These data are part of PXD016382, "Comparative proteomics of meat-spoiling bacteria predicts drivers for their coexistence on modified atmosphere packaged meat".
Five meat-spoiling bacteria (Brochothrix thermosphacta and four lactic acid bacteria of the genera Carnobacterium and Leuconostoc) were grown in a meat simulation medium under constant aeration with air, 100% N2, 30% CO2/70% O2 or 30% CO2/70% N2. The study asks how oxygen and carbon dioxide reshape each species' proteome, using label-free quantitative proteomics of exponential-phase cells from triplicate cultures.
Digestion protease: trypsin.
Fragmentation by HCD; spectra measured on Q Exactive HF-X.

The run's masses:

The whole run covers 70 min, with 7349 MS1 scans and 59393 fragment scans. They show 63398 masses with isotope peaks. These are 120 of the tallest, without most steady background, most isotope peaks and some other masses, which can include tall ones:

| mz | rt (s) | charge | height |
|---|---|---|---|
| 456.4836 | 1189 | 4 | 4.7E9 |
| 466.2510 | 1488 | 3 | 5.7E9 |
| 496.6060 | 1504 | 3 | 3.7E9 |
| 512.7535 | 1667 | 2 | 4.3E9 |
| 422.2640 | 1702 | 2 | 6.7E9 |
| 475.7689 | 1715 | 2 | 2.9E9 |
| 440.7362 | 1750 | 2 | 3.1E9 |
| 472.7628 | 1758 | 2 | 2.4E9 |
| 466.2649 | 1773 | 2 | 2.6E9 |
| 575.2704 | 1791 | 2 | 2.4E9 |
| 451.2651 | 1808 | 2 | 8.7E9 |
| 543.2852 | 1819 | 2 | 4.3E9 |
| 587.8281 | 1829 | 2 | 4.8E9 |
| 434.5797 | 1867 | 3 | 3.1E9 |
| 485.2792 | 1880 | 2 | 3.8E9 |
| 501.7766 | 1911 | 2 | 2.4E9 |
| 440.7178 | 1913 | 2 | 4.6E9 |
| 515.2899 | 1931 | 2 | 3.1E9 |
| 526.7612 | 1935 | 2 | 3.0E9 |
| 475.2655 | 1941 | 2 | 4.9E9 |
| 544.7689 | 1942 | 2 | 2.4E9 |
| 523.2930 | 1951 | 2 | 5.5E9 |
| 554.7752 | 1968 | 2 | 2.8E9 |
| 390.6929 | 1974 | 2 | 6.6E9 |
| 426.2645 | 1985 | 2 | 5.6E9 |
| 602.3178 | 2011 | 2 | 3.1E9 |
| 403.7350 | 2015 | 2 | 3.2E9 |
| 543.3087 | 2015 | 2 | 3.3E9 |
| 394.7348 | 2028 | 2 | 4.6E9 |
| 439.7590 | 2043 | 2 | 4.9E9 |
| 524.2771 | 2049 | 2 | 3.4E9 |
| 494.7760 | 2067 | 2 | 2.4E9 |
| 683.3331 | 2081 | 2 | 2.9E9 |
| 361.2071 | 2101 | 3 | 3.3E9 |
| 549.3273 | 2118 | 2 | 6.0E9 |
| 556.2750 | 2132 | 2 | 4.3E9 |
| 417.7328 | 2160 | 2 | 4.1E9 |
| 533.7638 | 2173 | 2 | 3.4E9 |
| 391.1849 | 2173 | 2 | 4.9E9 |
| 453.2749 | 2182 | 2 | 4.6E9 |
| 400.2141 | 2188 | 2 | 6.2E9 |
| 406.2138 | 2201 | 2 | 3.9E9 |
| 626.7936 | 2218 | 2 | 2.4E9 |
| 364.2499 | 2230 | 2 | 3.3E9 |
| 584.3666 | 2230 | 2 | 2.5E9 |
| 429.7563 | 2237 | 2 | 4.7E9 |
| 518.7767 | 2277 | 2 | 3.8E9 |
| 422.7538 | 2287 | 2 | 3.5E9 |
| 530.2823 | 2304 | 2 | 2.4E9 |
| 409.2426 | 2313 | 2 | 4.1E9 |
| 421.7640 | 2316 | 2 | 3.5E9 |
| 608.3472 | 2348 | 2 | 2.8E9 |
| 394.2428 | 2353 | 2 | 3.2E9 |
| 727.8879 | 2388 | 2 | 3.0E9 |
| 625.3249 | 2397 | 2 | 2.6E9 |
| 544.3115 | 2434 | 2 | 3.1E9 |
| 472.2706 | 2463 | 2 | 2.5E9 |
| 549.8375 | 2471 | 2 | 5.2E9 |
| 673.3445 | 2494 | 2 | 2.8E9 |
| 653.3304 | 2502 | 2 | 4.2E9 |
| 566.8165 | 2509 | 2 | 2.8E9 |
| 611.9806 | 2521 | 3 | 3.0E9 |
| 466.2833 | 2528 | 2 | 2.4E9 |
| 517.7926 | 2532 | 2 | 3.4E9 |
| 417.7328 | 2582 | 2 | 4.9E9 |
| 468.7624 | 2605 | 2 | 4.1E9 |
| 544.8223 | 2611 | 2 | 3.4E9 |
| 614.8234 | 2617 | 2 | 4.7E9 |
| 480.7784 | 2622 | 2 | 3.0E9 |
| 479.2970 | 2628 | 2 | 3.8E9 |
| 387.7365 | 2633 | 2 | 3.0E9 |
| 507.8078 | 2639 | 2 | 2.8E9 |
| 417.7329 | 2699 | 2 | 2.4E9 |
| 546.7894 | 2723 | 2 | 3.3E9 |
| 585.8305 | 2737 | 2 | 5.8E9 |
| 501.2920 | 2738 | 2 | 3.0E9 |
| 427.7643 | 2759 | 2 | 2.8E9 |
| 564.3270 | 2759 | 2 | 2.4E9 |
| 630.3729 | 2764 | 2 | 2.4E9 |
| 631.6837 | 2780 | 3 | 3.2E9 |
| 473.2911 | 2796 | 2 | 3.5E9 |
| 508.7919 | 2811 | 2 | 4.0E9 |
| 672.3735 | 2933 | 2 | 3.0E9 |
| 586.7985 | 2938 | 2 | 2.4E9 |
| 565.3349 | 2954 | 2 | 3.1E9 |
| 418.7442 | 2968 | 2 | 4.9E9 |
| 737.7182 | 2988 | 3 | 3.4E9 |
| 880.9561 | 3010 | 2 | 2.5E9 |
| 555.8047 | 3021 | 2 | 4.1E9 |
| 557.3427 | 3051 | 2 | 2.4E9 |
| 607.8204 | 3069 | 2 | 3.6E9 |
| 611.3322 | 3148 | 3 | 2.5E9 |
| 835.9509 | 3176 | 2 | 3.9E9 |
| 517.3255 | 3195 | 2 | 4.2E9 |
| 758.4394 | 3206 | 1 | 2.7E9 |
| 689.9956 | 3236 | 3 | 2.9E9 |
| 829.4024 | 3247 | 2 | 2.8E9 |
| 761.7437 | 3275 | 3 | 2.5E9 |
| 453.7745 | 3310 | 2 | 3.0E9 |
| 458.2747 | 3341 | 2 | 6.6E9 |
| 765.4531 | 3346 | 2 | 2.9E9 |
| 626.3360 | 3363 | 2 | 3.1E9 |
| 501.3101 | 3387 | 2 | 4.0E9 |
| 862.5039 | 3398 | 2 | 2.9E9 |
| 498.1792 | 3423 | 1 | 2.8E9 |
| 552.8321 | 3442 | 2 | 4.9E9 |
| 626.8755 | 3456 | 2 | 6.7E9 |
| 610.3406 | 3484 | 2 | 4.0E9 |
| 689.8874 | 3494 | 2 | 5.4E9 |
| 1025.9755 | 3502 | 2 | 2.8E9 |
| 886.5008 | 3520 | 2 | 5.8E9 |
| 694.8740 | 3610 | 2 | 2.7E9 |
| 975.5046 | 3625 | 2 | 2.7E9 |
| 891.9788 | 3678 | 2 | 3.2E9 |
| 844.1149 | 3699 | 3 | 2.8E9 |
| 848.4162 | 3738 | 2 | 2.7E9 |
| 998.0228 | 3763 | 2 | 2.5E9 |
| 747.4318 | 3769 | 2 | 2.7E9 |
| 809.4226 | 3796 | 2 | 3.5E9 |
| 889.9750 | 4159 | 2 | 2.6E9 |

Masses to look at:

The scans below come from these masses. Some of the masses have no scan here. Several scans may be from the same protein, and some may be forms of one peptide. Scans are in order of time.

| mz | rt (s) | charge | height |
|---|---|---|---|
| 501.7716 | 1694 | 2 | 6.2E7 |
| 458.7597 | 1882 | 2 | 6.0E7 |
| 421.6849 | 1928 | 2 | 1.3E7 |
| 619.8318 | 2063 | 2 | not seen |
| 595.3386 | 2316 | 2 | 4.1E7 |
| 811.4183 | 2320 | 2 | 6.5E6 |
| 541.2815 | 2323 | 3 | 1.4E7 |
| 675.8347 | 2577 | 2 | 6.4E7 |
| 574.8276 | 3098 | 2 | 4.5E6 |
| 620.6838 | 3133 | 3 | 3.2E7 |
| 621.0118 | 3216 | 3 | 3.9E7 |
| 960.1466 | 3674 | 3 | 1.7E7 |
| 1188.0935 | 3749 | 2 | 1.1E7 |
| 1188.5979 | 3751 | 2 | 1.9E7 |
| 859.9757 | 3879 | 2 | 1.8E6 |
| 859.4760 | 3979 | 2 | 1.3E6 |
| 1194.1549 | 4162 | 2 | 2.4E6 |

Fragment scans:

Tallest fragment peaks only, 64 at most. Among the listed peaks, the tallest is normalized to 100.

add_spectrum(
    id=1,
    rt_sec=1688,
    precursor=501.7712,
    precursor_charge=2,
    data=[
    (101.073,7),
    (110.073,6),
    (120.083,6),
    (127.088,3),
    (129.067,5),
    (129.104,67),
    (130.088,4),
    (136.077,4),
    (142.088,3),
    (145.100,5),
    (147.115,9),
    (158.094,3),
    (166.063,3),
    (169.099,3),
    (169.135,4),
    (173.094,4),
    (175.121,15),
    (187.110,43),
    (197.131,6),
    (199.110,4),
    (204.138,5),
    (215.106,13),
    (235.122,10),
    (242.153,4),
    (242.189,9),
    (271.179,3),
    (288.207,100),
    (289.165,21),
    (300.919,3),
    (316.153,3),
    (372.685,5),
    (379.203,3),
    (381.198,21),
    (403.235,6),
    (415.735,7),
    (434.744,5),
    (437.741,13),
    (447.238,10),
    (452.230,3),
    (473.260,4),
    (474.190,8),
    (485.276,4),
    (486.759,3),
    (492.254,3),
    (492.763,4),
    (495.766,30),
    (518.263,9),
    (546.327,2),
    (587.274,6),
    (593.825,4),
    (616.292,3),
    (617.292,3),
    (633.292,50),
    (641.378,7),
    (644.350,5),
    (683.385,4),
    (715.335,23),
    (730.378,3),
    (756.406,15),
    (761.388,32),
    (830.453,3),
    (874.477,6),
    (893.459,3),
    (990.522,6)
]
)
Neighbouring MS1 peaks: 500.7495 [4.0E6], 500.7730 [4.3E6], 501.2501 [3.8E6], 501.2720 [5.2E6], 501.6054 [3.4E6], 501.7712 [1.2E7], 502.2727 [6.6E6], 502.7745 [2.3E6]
Fragment matches: 175.121: y1 | 288.207: y2 | 403.235: y3 | 518.263: y4 | 633.292: y5 | 761.388: y6 | 381.198: y6++ | 874.477: y7 | 437.741: y7++ | 473.260: y8++ | 129.067: b2 | 242.153: b3 | 485.276: b5 | 715.335: b7 | 158.094: y1-NH3 | 271.179: y2-NH3 | 372.685: y6-NH3++ | 101.073: a2 | 492.763: precursor-H2O++ | 242.189: internal LK | 474.190: internal KDDD
Assignment: GALKDDDLR [99%]
Protein: Glycosyltransferase (C122C_1025, A0A9Q3XU60)

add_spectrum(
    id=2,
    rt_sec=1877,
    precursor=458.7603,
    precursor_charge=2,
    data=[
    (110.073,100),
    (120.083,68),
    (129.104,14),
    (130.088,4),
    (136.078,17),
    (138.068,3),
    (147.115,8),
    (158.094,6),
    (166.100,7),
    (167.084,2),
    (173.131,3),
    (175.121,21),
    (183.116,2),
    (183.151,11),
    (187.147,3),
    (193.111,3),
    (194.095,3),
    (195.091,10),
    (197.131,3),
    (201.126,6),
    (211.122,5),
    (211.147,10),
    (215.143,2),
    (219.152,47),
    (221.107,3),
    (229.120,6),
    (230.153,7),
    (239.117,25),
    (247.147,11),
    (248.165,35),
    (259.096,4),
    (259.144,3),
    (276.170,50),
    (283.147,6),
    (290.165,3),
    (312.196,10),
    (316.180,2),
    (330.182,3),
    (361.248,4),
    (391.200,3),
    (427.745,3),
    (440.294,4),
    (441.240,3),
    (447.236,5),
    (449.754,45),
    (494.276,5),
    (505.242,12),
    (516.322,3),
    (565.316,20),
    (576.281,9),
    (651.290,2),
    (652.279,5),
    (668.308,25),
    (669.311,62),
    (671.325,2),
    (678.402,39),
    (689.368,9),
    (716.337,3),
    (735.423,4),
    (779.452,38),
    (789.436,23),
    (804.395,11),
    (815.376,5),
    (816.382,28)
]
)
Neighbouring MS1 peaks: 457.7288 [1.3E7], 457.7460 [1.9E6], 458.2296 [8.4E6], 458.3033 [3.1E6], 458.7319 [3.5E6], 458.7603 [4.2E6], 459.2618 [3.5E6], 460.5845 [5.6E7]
Fragment matches: 175.121: y1 | 494.276: y4 | 565.316: y5 | 678.402: y6 | 779.452: y7 | 239.117: b2 | 158.094: y1-NH3 | 330.182: y3-NH3 | 221.107: b2-H2O | 211.122: a2 | 449.754: precursor-H2O++ | 187.147: internal TI-CO | 197.131: internal TI-H2O | 215.143: internal TI | 110.073: imm(H) | 120.083: imm(F)
Assignment: HTIAFTAR [98%]
Protein: Glycosyltransferase (C122C_1025, A0A9Q3XU60)
Another precursor seems to contribute: VFYNDTR, 2+, precursor 457.73. Ions: 247.147: b2 | 276.170: y2 | 391.200: y3 | 505.242: y4 | 668.308: y5 | 815.376: y6

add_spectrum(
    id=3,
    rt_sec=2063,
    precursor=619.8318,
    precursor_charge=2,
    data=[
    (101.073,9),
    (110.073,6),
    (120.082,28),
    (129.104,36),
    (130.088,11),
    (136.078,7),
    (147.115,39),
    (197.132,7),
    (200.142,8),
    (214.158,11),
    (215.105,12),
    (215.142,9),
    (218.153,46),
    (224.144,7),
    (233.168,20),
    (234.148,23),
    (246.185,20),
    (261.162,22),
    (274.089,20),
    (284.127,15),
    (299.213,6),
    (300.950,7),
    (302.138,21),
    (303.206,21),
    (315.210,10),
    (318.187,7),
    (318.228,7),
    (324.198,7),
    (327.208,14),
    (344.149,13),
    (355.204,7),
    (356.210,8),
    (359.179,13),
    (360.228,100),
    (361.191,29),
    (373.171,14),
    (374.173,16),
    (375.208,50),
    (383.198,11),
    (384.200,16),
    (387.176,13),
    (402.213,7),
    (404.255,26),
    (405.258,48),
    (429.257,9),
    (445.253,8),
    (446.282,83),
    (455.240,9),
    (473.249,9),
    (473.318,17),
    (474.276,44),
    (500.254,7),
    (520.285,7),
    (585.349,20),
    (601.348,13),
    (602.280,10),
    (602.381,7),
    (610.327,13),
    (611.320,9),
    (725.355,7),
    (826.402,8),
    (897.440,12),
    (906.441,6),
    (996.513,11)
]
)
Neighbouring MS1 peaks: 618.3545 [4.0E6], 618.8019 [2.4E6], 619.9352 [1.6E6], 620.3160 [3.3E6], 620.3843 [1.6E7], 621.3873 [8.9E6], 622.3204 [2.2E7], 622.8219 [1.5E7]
Fragment matches: 147.115: y1 | 725.355: y6 | 826.402: y7 | 897.440: y8 | 996.513: y9 | 129.104: y1-H2O | 130.088: y1-NH3 | 224.144: b2-H2O | 324.198: b3-NH3 | 101.073: a1 | 214.158: a2 | 610.327: precursor-H2O++ | 136.078: imm(Y)
Assignment: QLVATYQATDK isolated at M+1 [85%]
Protein: Glycosyltransferase (C122C_1025, A0A9Q3XU60)

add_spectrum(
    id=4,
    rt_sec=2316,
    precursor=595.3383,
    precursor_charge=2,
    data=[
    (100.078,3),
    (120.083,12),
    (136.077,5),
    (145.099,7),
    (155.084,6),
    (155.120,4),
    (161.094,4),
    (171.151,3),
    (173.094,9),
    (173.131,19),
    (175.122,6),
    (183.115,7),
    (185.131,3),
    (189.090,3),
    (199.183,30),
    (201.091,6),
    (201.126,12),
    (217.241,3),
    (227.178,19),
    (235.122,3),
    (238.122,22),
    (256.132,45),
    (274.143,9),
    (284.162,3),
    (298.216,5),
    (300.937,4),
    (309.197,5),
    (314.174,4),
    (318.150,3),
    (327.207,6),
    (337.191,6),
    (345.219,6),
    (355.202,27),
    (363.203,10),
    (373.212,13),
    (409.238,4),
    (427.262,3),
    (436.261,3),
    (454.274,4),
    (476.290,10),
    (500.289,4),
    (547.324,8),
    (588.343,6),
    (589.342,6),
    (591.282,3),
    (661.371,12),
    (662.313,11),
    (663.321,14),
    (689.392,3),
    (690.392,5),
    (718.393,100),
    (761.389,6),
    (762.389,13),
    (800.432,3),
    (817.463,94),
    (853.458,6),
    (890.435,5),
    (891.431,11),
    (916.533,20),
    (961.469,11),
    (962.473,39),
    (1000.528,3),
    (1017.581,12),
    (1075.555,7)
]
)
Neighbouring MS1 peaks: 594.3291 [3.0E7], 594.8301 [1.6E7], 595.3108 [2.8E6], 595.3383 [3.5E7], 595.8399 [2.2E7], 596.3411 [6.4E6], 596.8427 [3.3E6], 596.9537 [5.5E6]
Fragment matches: 175.122: y1 | 363.203: y3 | 476.290: y4 | 547.324: y5 | 661.371: y6 | 718.393: y7 | 817.463: y8 | 409.238: y8++ | 916.533: y9 | 1017.581: y10 | 173.094: b2 | 274.143: b3 | 373.212: b4 | 800.432: y8-NH3 | 500.289: y10-H2O++ | 155.084: b2-H2O | 256.132: b3-H2O | 355.202: b4-H2O | 454.274: b5-H2O | 145.099: a2 | 345.219: a4 | 161.094: internal ST-CO | 173.131: internal TV-CO | 183.115: internal TV-H2O | 185.131: internal AL | 189.090: internal ST | 201.126: internal TV
Assignment: ATTVVGNALSTR [99%]
Protein: Glycosyltransferase (C122C_1025, A0A9Q3XU60)

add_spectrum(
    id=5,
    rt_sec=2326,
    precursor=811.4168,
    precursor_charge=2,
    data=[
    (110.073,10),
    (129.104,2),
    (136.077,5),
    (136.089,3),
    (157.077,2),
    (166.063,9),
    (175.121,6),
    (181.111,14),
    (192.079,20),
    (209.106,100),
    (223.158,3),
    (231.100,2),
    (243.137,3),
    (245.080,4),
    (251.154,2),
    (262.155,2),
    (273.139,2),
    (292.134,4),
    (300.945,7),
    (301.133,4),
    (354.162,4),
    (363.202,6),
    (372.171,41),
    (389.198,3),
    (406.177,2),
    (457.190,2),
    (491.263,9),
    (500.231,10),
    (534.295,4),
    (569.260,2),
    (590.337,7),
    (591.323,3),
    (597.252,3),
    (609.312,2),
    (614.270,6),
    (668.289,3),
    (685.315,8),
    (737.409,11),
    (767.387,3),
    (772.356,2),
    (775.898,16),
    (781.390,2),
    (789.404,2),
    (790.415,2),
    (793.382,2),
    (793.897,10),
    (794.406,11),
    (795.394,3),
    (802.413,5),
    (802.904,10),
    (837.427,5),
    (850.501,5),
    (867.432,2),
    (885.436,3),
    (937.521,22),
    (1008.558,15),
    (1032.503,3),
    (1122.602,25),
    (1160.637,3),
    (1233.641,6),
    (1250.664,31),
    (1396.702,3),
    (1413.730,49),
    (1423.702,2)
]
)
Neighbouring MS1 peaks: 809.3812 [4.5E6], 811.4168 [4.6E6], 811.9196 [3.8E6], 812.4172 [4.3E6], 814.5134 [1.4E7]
Fragment matches: 175.121: y1 | 262.155: y2 | 363.202: y3 | 491.263: y4 | 590.337: y5 | 737.409: y6 | 937.521: y8 | 1008.558: y9 | 1122.602: y10 | 1250.664: y11 | 1413.730: y12 | 775.898: y13++ | 209.106: b2 | 372.171: b3 | 500.231: b4 | 614.270: b5 | 685.315: b6 | 885.436: b8 | 1032.503: b9 | 1233.641: y11-NH3 | 1396.702: y12-NH3 | 767.387: y13-NH3++ | 354.162: b3-H2O | 597.252: b5-NH3 | 668.289: b6-NH3 | 181.111: a2 | 802.413: precursor-H2O++ | 802.904: precursor-NH3++ | 273.139: internal HY-CO | 292.134: internal YQ | 301.133: internal HY | 406.177: internal YQN | 110.073: imm(H) | 136.077: imm(Y)
Assignment: AHYQNASLFVQTSR [99%]
Protein: Glycosyltransferase (C122C_1025, A0A9Q3XU60)

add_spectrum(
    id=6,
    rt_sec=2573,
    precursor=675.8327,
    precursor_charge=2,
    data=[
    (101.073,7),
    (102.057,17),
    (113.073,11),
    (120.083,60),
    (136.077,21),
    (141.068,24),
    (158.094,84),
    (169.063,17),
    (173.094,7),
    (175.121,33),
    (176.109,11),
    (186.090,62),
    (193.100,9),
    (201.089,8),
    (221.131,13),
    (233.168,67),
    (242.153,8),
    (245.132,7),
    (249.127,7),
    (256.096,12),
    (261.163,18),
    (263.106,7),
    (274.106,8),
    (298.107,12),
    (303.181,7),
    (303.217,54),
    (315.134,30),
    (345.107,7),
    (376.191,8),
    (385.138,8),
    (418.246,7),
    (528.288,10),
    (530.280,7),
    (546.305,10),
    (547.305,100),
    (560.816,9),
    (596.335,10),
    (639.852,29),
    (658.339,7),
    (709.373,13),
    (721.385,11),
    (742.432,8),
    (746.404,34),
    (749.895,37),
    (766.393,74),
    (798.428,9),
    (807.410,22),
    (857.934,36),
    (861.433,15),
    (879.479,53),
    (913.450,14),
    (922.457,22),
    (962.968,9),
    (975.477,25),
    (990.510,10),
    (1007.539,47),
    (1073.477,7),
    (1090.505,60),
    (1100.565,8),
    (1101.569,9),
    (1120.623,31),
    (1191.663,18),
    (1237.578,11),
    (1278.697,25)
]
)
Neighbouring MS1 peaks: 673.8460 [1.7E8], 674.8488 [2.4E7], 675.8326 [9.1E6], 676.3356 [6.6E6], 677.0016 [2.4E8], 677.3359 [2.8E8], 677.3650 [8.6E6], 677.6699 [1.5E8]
Fragment matches: 175.121: y1 | 303.181: y2 | 547.305: y4 | 746.404: y6 | 861.433: y7 | 975.477: y8 | 1090.505: y9 | 1237.578: y10 | 261.163: b2 | 376.191: b3 | 158.094: y1-NH3 | 530.280: y4-NH3 | 658.339: y5-NH3 | 1073.477: y9-NH3 | 233.168: a2 | 315.134: internal DAQ | 345.107: internal DND | 101.073: imm(Q) | 120.083: imm(F)
Assignment: IFDNDAQPFQR [99%]
Protein: Glycosyltransferase (C122C_1025, A0A9Q3XU60)

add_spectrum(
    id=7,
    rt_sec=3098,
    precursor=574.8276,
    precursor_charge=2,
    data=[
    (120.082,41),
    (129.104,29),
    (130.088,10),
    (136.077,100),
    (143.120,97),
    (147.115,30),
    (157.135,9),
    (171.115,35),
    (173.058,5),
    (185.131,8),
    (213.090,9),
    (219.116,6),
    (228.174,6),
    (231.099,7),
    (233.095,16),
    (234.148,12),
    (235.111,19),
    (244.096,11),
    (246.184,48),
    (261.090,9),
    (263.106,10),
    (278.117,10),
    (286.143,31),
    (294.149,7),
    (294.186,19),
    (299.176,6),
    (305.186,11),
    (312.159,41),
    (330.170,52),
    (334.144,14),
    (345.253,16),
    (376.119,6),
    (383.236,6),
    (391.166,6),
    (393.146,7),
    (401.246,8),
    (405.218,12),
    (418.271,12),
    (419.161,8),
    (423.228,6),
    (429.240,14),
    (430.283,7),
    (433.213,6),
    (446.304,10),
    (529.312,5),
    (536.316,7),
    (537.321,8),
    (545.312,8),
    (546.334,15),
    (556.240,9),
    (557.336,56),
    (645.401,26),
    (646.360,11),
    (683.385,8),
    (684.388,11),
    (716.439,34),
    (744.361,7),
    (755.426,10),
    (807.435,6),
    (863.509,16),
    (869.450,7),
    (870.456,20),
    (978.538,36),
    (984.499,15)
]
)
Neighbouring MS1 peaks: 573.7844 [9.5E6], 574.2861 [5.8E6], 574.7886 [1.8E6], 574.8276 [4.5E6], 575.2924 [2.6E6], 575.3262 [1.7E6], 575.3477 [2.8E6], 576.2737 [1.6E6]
Fragment matches: 147.115: y1 | 234.148: y2 | 305.186: y3 | 418.271: y4 | 546.334: y5 | 645.401: y6 | 716.439: y7 | 863.509: y8 | 978.538: y9 | 171.115: b2 | 286.143: b3 | 433.213: b4 | 129.104: y1-H2O | 130.088: y1-NH3 | 401.246: y4-NH3 | 143.120: a2 | 405.218: a4 | 299.176: internal AVQ | 334.144: internal DFA | 120.082: imm(F)
Assignment: GIDFAVQLASK [99%]
Protein: Glycosyltransferase (C122C_1025, A0A9Q3XU60)
Another precursor seems to contribute: YNDAFLEFK, 2+, precursor 573.78. Ions: 278.117: b2 | 294.186: y2 | 393.146: b3 | 423.228: y3 | 536.316: y4 | 683.385: y5 | 869.450: y7

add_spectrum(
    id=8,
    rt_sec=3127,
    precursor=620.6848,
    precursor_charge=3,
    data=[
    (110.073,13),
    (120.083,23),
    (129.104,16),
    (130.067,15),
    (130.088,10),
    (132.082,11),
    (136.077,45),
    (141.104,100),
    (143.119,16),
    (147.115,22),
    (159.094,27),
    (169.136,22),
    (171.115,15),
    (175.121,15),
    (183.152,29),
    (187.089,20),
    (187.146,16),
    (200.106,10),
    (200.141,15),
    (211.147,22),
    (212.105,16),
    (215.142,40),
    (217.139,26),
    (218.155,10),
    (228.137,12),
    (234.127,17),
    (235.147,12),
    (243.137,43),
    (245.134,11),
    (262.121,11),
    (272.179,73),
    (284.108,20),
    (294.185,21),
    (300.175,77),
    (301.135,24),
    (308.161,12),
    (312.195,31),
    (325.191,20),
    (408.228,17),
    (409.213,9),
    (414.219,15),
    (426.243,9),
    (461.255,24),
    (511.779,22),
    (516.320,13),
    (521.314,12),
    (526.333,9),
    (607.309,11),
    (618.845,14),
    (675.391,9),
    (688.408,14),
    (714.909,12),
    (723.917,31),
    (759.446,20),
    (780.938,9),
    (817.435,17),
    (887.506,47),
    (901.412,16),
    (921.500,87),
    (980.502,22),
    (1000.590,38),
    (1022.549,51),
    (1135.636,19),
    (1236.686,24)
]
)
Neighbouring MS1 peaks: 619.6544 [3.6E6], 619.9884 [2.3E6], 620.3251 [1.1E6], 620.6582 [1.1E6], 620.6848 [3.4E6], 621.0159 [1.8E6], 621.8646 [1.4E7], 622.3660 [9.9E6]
Fragment matches: 147.115: y1 | 218.155: y2 | 516.320: y5 | 921.500: y9 | 461.255: y9++ | 1022.549: y10 | 511.779: y10++ | 1135.636: y11 | 1236.686: y12 | 618.845: y12++ | 675.391: y13++ | 723.917: y14++ | 780.938: y15++ | 300.175: b2 | 414.219: b3 | 129.104: y1-H2O | 130.088: y1-NH3 | 200.141: y2-H2O | 714.909: y14-H2O++ | 272.179: a2 | 294.185: internal PLT-H2O | 312.195: internal PLT | 325.191: internal NPL | 426.243: internal NPLT | 526.333: internal PLTIT | 110.073: imm(H) | 159.094: imm(W)
Assignment: IWNPLTITPNGHANLAK [99%]
Protein: Glycosyltransferase (C122C_1025, A0A9Q3XU60)

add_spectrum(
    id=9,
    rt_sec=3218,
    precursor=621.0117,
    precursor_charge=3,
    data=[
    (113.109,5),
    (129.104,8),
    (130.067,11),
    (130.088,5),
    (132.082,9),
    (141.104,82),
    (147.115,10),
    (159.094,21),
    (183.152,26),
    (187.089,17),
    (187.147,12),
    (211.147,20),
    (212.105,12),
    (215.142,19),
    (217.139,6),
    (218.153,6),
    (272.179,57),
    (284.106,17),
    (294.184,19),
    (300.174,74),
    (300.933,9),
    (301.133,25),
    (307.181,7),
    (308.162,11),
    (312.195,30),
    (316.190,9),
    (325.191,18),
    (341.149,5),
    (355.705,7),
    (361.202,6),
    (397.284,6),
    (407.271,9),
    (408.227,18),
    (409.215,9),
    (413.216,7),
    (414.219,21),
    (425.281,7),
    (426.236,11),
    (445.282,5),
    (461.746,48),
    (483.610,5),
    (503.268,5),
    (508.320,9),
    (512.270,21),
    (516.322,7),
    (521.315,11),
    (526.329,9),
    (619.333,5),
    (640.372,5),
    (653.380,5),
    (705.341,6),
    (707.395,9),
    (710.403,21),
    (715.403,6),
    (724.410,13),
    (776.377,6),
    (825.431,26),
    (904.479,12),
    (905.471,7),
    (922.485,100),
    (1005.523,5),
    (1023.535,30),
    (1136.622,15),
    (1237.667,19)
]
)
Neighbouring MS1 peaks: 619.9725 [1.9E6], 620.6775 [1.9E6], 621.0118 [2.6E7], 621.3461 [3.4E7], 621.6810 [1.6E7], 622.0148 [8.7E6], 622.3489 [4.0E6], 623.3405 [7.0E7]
Relative to scan 8, this peptide measures about 0.98 Da heavier. The peaks in common include that scan's b2, b3, y1, y2 and y5. Moved by the same mass, divided by the ion's charge: that scan's y9 to 922.485, y9++ to 461.746, y10 to 1023.535, y10++ to 512.270, y11 to 1136.622.
Fragment matches: 147.115: y1 | 218.153: y2 | 445.282: y4 | 516.322: y5 | 653.380: y6 | 710.403: y7 | 355.705: y7++ | 825.431: y8 | 413.216: y8++ | 922.485: y9 | 461.746: y9++ | 1023.535: y10 | 512.270: y10++ | 1136.622: y11 | 1237.667: y12 | 619.333: y12++ | 724.410: y14++ | 300.174: b2 | 414.219: b3 | 129.104: y1-H2O | 130.088: y1-NH3 | 1005.523: y10-H2O | 503.268: y10-H2O++ | 715.403: y14-H2O++ | 707.395: b6-H2O | 272.179: a2 | 183.152: internal PL-CO | 187.147: internal LT-CO | 211.147: internal PL | 212.105: internal NP | 215.142: internal LT | 294.184: internal PLT-H2O | 301.133: internal WN | 312.195: internal PLT | 316.190: internal TIT | 325.191: internal NPL | 425.281: internal PLTI | 426.236: internal NPLT | 526.329: internal PLTIT | 159.094: imm(W)
Assignment: IWNPLTITPN(+0.98)GHANLAK [99%]
Protein: Glycosyltransferase (C122C_1025, A0A9Q3XU60)

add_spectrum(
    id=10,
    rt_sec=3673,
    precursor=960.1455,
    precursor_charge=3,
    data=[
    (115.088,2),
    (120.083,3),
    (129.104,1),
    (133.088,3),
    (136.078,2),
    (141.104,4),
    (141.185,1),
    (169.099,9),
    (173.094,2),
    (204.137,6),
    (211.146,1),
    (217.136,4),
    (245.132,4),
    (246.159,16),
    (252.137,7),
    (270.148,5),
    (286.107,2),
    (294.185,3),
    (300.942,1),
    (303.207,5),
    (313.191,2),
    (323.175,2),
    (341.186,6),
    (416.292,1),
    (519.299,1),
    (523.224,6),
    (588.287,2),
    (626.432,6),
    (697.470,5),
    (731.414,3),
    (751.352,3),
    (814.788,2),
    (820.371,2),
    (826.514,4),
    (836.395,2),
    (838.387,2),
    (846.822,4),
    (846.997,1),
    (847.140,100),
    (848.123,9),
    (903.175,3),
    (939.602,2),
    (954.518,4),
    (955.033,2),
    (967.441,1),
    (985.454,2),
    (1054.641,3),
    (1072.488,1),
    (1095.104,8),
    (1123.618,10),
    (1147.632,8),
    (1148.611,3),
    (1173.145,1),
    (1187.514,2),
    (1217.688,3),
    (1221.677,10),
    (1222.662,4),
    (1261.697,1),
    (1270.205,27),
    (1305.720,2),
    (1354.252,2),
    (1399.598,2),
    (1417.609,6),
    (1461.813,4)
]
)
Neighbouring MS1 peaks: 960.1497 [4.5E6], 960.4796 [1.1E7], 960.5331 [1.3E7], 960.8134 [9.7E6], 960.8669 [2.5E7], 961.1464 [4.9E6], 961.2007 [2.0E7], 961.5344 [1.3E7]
Fragment matches: 204.137: y2 | 303.207: y3 | 416.292: y4 | 626.432: y6 | 697.470: y7 | 826.514: y8 | 939.602: y9 | 1217.688: y11 | 1461.813: y13 | 731.414: y13++ | 588.287: b5 | 751.352: b6 | 838.387: b7 | 985.454: b8 | 1072.488: b9 | 1187.514: b10 | 1417.609: b12 | 129.104: y1-H2O | 519.299: y10-NH3++ | 820.371: b7-H2O | 967.441: b8-H2O | 1399.598: b12-H2O | 120.083: imm(F) | 136.078: imm(Y)
Assignment: HSVTYYSFSDTEPFYDLEAPLIVGK [99%]
Protein: Glycosyltransferase (C122C_1025, A0A9Q3XU60)

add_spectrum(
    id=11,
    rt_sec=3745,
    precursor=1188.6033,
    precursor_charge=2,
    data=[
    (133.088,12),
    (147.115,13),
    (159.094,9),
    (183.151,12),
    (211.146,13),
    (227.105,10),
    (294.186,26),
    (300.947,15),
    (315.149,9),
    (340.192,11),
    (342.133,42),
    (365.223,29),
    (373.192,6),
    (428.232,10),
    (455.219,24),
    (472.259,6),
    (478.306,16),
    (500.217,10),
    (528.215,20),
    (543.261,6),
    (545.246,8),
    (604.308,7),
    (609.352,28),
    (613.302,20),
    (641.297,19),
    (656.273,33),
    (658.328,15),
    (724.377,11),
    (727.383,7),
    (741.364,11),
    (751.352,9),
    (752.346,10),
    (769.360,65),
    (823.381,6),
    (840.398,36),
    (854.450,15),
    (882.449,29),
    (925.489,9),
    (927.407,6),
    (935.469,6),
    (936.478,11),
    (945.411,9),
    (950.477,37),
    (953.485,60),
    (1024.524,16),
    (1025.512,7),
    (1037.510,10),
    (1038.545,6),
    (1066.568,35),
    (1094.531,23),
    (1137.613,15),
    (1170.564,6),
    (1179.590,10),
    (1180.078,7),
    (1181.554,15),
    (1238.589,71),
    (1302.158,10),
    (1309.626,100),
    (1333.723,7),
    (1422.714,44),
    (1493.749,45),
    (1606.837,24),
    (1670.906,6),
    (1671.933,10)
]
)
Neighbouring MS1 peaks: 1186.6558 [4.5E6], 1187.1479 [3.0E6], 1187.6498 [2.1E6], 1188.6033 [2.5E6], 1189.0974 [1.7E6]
Fragment matches: 147.115: y1 | 294.186: y2 | 365.223: y3 | 478.306: y4 | 609.352: y5 | 724.377: y6 | 950.477: y8 | 1037.510: y9 | 1094.531: y10 | 1181.554: y11 | 1238.589: y12 | 1309.626: y13 | 1422.714: y14 | 1493.749: y15 | 1606.837: y16 | 211.146: b2 | 340.192: b3 | 455.219: b4 | 641.297: b5 | 769.360: b6 | 882.449: b7 | 953.485: b8 | 1066.568: b9 | 1137.613: b10 | 751.352: b6-H2O | 935.469: b8-H2O | 183.151: a2 | 613.302: a5 | 741.364: a6 | 854.450: a7 | 925.489: a8 | 1179.590: precursor-NH3++ | 227.105: internal PE | 315.149: internal WQ | 342.133: internal PED | 428.232: internal WQL | 528.215: internal PEDW | 543.261: internal DWQL | 656.273: internal PEDWQ | 159.094: imm(W) | 936.478: b8-H2O M+1
Assignment: LPEDWQLAIAGSGSPEDMLAFK isolated at M+1 [99%]
Protein: Glycosyltransferase (C122C_1025, A0A9Q3XU60)

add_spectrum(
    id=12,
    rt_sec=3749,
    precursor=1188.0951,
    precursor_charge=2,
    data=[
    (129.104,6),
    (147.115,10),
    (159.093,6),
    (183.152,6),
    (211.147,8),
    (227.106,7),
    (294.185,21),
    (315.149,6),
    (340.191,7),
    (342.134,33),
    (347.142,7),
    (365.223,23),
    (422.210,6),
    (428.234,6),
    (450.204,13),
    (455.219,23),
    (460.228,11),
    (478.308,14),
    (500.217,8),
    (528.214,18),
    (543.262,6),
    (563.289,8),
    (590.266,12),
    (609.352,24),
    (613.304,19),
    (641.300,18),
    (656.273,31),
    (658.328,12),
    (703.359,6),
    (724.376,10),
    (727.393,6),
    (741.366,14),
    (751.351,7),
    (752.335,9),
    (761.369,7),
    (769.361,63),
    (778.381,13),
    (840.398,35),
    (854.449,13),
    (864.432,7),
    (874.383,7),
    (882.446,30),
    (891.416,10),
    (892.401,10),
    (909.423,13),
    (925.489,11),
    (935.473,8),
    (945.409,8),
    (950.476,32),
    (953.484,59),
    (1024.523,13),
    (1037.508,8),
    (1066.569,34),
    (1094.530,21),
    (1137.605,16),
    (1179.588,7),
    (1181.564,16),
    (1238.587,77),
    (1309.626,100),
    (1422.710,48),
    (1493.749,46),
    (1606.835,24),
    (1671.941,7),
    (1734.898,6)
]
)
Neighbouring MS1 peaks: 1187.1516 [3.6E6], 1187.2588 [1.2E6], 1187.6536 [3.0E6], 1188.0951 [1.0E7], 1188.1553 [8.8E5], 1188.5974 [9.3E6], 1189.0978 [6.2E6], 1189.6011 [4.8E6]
Fragment matches: 147.115: y1 | 294.185: y2 | 365.223: y3 | 478.308: y4 | 609.352: y5 | 724.376: y6 | 950.476: y8 | 1037.508: y9 | 1094.530: y10 | 1181.564: y11 | 1238.587: y12 | 1309.626: y13 | 1422.710: y14 | 1493.749: y15 | 1606.835: y16 | 1734.898: y17 | 211.147: b2 | 340.191: b3 | 455.219: b4 | 641.300: b5 | 769.361: b6 | 882.446: b7 | 953.484: b8 | 1066.569: b9 | 1137.605: b10 | 129.104: y1-H2O | 751.351: b6-H2O | 752.335: b6-NH3 | 864.432: b7-H2O | 935.473: b8-H2O | 183.152: a2 | 613.304: a5 | 741.366: a6 | 854.449: a7 | 925.489: a8 | 1179.588: precursor-NH3++ | 227.106: internal PE | 315.149: internal WQ | 342.134: internal PED | 428.234: internal WQL | 528.214: internal PEDW | 543.262: internal DWQL | 656.273: internal PEDWQ | 159.093: imm(W)
Assignment: LPEDWQLAIAGSGSPEDMLAFK [99%]
Protein: Glycosyltransferase (C122C_1025, A0A9Q3XU60)

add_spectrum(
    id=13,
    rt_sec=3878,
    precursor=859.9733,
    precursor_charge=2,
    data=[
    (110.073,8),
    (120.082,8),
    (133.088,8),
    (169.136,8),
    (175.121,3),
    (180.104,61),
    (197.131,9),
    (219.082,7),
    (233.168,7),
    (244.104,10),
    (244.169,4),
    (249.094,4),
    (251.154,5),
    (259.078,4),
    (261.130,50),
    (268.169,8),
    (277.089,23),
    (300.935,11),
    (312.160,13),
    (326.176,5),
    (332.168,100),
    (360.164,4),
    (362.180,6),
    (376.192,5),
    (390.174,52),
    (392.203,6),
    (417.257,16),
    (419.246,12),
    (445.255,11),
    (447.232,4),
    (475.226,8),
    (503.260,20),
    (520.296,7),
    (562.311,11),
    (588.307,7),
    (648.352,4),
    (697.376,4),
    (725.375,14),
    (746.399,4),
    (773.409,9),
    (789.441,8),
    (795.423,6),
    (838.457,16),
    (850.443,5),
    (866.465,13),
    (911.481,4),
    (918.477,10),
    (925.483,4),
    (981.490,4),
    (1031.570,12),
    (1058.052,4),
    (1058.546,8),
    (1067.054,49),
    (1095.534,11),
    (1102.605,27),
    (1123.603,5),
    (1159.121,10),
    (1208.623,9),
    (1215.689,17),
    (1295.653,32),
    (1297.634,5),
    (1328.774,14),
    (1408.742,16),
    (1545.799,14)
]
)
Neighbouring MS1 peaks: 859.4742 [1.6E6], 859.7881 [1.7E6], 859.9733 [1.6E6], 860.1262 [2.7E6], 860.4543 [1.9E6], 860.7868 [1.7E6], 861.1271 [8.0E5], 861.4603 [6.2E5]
Fragment matches: 392.203: y4 | 562.311: y6 | 789.441: y8 | 918.477: y9 | 1031.570: y10 | 1102.605: y11 | 1215.689: y12 | 1328.774: y13 | 277.089: b2 | 390.174: b3 | 503.260: b4 | 261.130: y2-NH3 | 259.078: b2-H2O | 326.176: b3-CH4SO | 249.094: a2 | 362.180: a3
Assignment: M(+15.99)EILIALENIGLGGMK isolated at M+1 [99%]
Protein: Glycosyltransferase (C122C_1025, A0A9Q3XU60)

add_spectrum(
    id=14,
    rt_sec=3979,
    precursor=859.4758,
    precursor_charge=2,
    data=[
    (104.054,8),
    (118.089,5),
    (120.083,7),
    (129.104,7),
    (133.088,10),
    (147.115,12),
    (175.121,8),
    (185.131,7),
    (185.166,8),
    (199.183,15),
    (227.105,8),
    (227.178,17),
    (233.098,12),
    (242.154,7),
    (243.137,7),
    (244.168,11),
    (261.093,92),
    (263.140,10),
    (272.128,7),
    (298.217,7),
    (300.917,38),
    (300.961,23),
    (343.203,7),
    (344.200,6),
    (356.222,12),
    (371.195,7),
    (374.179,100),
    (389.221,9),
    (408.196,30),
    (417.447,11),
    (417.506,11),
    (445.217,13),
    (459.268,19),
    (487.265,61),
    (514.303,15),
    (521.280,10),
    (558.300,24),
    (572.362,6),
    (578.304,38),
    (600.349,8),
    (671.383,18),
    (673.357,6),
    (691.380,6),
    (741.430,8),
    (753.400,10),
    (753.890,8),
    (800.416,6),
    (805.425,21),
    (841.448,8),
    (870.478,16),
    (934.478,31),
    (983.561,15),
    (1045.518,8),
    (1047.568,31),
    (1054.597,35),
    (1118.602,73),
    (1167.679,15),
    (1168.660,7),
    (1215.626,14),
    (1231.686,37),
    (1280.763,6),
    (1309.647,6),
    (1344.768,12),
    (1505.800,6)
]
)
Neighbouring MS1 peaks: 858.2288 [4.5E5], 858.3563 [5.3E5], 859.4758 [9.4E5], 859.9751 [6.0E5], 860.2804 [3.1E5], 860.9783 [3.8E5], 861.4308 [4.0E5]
Fragment matches: 147.115: y1 | 408.196: y4 | 521.280: y5 | 578.304: y6 | 805.425: y8 | 934.478: y9 | 1047.568: y10 | 1118.602: y11 | 1231.686: y12 | 1344.768: y13 | 261.093: b2 | 374.179: b3 | 487.265: b4 | 600.349: b5 | 671.383: b6 | 129.104: y1-H2O | 514.303: y6-CH4SO | 741.430: y8-CH4SO | 870.478: y9-CH4SO | 983.561: y10-CH4SO | 1054.597: y11-CH4SO | 233.098: a2 | 459.268: a4 | 185.131: internal IA | 199.183: internal IL-CO | 227.178: internal IL | 243.137: internal EI | 298.217: internal LIA | 356.222: internal EIL | 104.054: imm(M)
Assignment: MEILIALENIGLGGM(+15.99)K [99%]
Protein: Glycosyltransferase (C122C_1025, A0A9Q3XU60)

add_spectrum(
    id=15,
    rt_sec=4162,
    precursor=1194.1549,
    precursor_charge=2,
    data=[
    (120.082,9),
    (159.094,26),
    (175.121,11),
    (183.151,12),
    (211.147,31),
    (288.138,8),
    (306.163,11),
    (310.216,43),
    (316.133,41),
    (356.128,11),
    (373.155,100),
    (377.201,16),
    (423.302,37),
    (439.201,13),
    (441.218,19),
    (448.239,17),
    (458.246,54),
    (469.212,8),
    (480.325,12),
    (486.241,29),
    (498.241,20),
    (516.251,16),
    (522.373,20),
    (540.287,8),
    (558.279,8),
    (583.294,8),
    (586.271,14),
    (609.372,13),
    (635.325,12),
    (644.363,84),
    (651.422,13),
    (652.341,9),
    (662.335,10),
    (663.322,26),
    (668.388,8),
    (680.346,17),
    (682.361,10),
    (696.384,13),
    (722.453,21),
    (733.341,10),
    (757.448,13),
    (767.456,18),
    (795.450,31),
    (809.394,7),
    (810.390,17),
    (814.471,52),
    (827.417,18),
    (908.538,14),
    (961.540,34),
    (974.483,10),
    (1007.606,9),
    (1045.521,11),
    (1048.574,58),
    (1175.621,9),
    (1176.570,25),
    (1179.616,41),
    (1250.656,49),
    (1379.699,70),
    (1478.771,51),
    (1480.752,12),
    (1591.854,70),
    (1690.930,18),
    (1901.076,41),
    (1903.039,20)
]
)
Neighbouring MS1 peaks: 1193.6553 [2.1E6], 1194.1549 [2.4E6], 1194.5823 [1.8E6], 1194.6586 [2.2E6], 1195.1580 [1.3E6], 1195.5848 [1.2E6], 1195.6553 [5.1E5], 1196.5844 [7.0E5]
Fragment matches: 175.121: y1 | 306.163: y2 | 377.201: y3 | 448.239: y4 | 644.363: y6 | 757.448: y7 | 814.471: y8 | 961.540: y9 | 1048.574: y10 | 1179.616: y11 | 1250.656: y12 | 1379.699: y13 | 1478.771: y14 | 1591.854: y15 | 1690.930: y16 | 1901.076: y18 | 316.133: b2 | 373.155: b3 | 486.241: b4 | 583.294: b5 | 696.384: b6 | 795.450: b7 | 908.538: b8 | 1007.606: b9 | 288.138: a2 | 458.246: a4 | 668.388: a6 | 767.456: a7 | 183.151: internal LP-CO | 211.147: internal LP | 310.216: internal PLV | 423.302: internal LPLV | 522.373: internal PLVLV | 120.082: imm(F) | 159.094: imm(W)
Assignment: WEGLPLVLVEAMSFGLPVAAMR isolated at M+1 [99%]
Protein: Glycosyltransferase (C122C_1025, A0A9Q3XU60)

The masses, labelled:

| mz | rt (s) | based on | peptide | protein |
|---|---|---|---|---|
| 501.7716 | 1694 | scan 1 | GALKDDDLR | Glycosyltransferase (A0A9Q3XU60) |
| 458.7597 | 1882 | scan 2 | HTIAFTAR | Glycosyltransferase (A0A9Q3XU60) |
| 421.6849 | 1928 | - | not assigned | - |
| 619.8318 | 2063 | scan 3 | QLVATYQATDK isolated at M+1 | Glycosyltransferase (A0A9Q3XU60) |
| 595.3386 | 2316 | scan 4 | ATTVVGNALSTR | Glycosyltransferase (A0A9Q3XU60) |
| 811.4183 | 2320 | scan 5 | AHYQNASLFVQTSR | Glycosyltransferase (A0A9Q3XU60) |
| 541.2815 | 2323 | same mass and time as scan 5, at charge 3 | AHYQNASLFVQTSR | Glycosyltransferase (A0A9Q3XU60) |
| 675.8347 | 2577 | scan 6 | IFDNDAQPFQR | Glycosyltransferase (A0A9Q3XU60) |
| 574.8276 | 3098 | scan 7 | GIDFAVQLASK | Glycosyltransferase (A0A9Q3XU60) |
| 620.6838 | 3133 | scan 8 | IWNPLTITPNGHANLAK | Glycosyltransferase (A0A9Q3XU60) |
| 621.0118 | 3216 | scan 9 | IWNPLTITPN(+0.98)GHANLAK | Glycosyltransferase (A0A9Q3XU60) |
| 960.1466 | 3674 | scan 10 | HSVTYYSFSDTEPFYDLEAPLIVGK | Glycosyltransferase (A0A9Q3XU60) |
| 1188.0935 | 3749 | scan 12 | LPEDWQLAIAGSGSPEDMLAFK | Glycosyltransferase (A0A9Q3XU60) |
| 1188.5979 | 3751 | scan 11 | LPEDWQLAIAGSGSPEDMLAFK isolated at M+1 | Glycosyltransferase (A0A9Q3XU60) |
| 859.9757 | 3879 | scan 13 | M(+15.99)EILIALENIGLGGMK isolated at M+1 | Glycosyltransferase (A0A9Q3XU60) |
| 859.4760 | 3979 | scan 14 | MEILIALENIGLGGM(+15.99)K | Glycosyltransferase (A0A9Q3XU60) |
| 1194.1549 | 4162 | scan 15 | WEGLPLVLVEAMSFGLPVAAMR isolated at M+1 | Glycosyltransferase (A0A9Q3XU60) |

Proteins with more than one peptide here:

- Scans 1, 2, 3, 4, 5, 6, 7, 8, 9, 10, 11, 12, 13, 14 and 15: 12 peptides of Glycosyltransferase (C122C_1025, A0A9Q3XU60). These scans cover residues 1-16, 18-54, 58-68, 160-184, 191-234 and 239-283 of its 350 residues.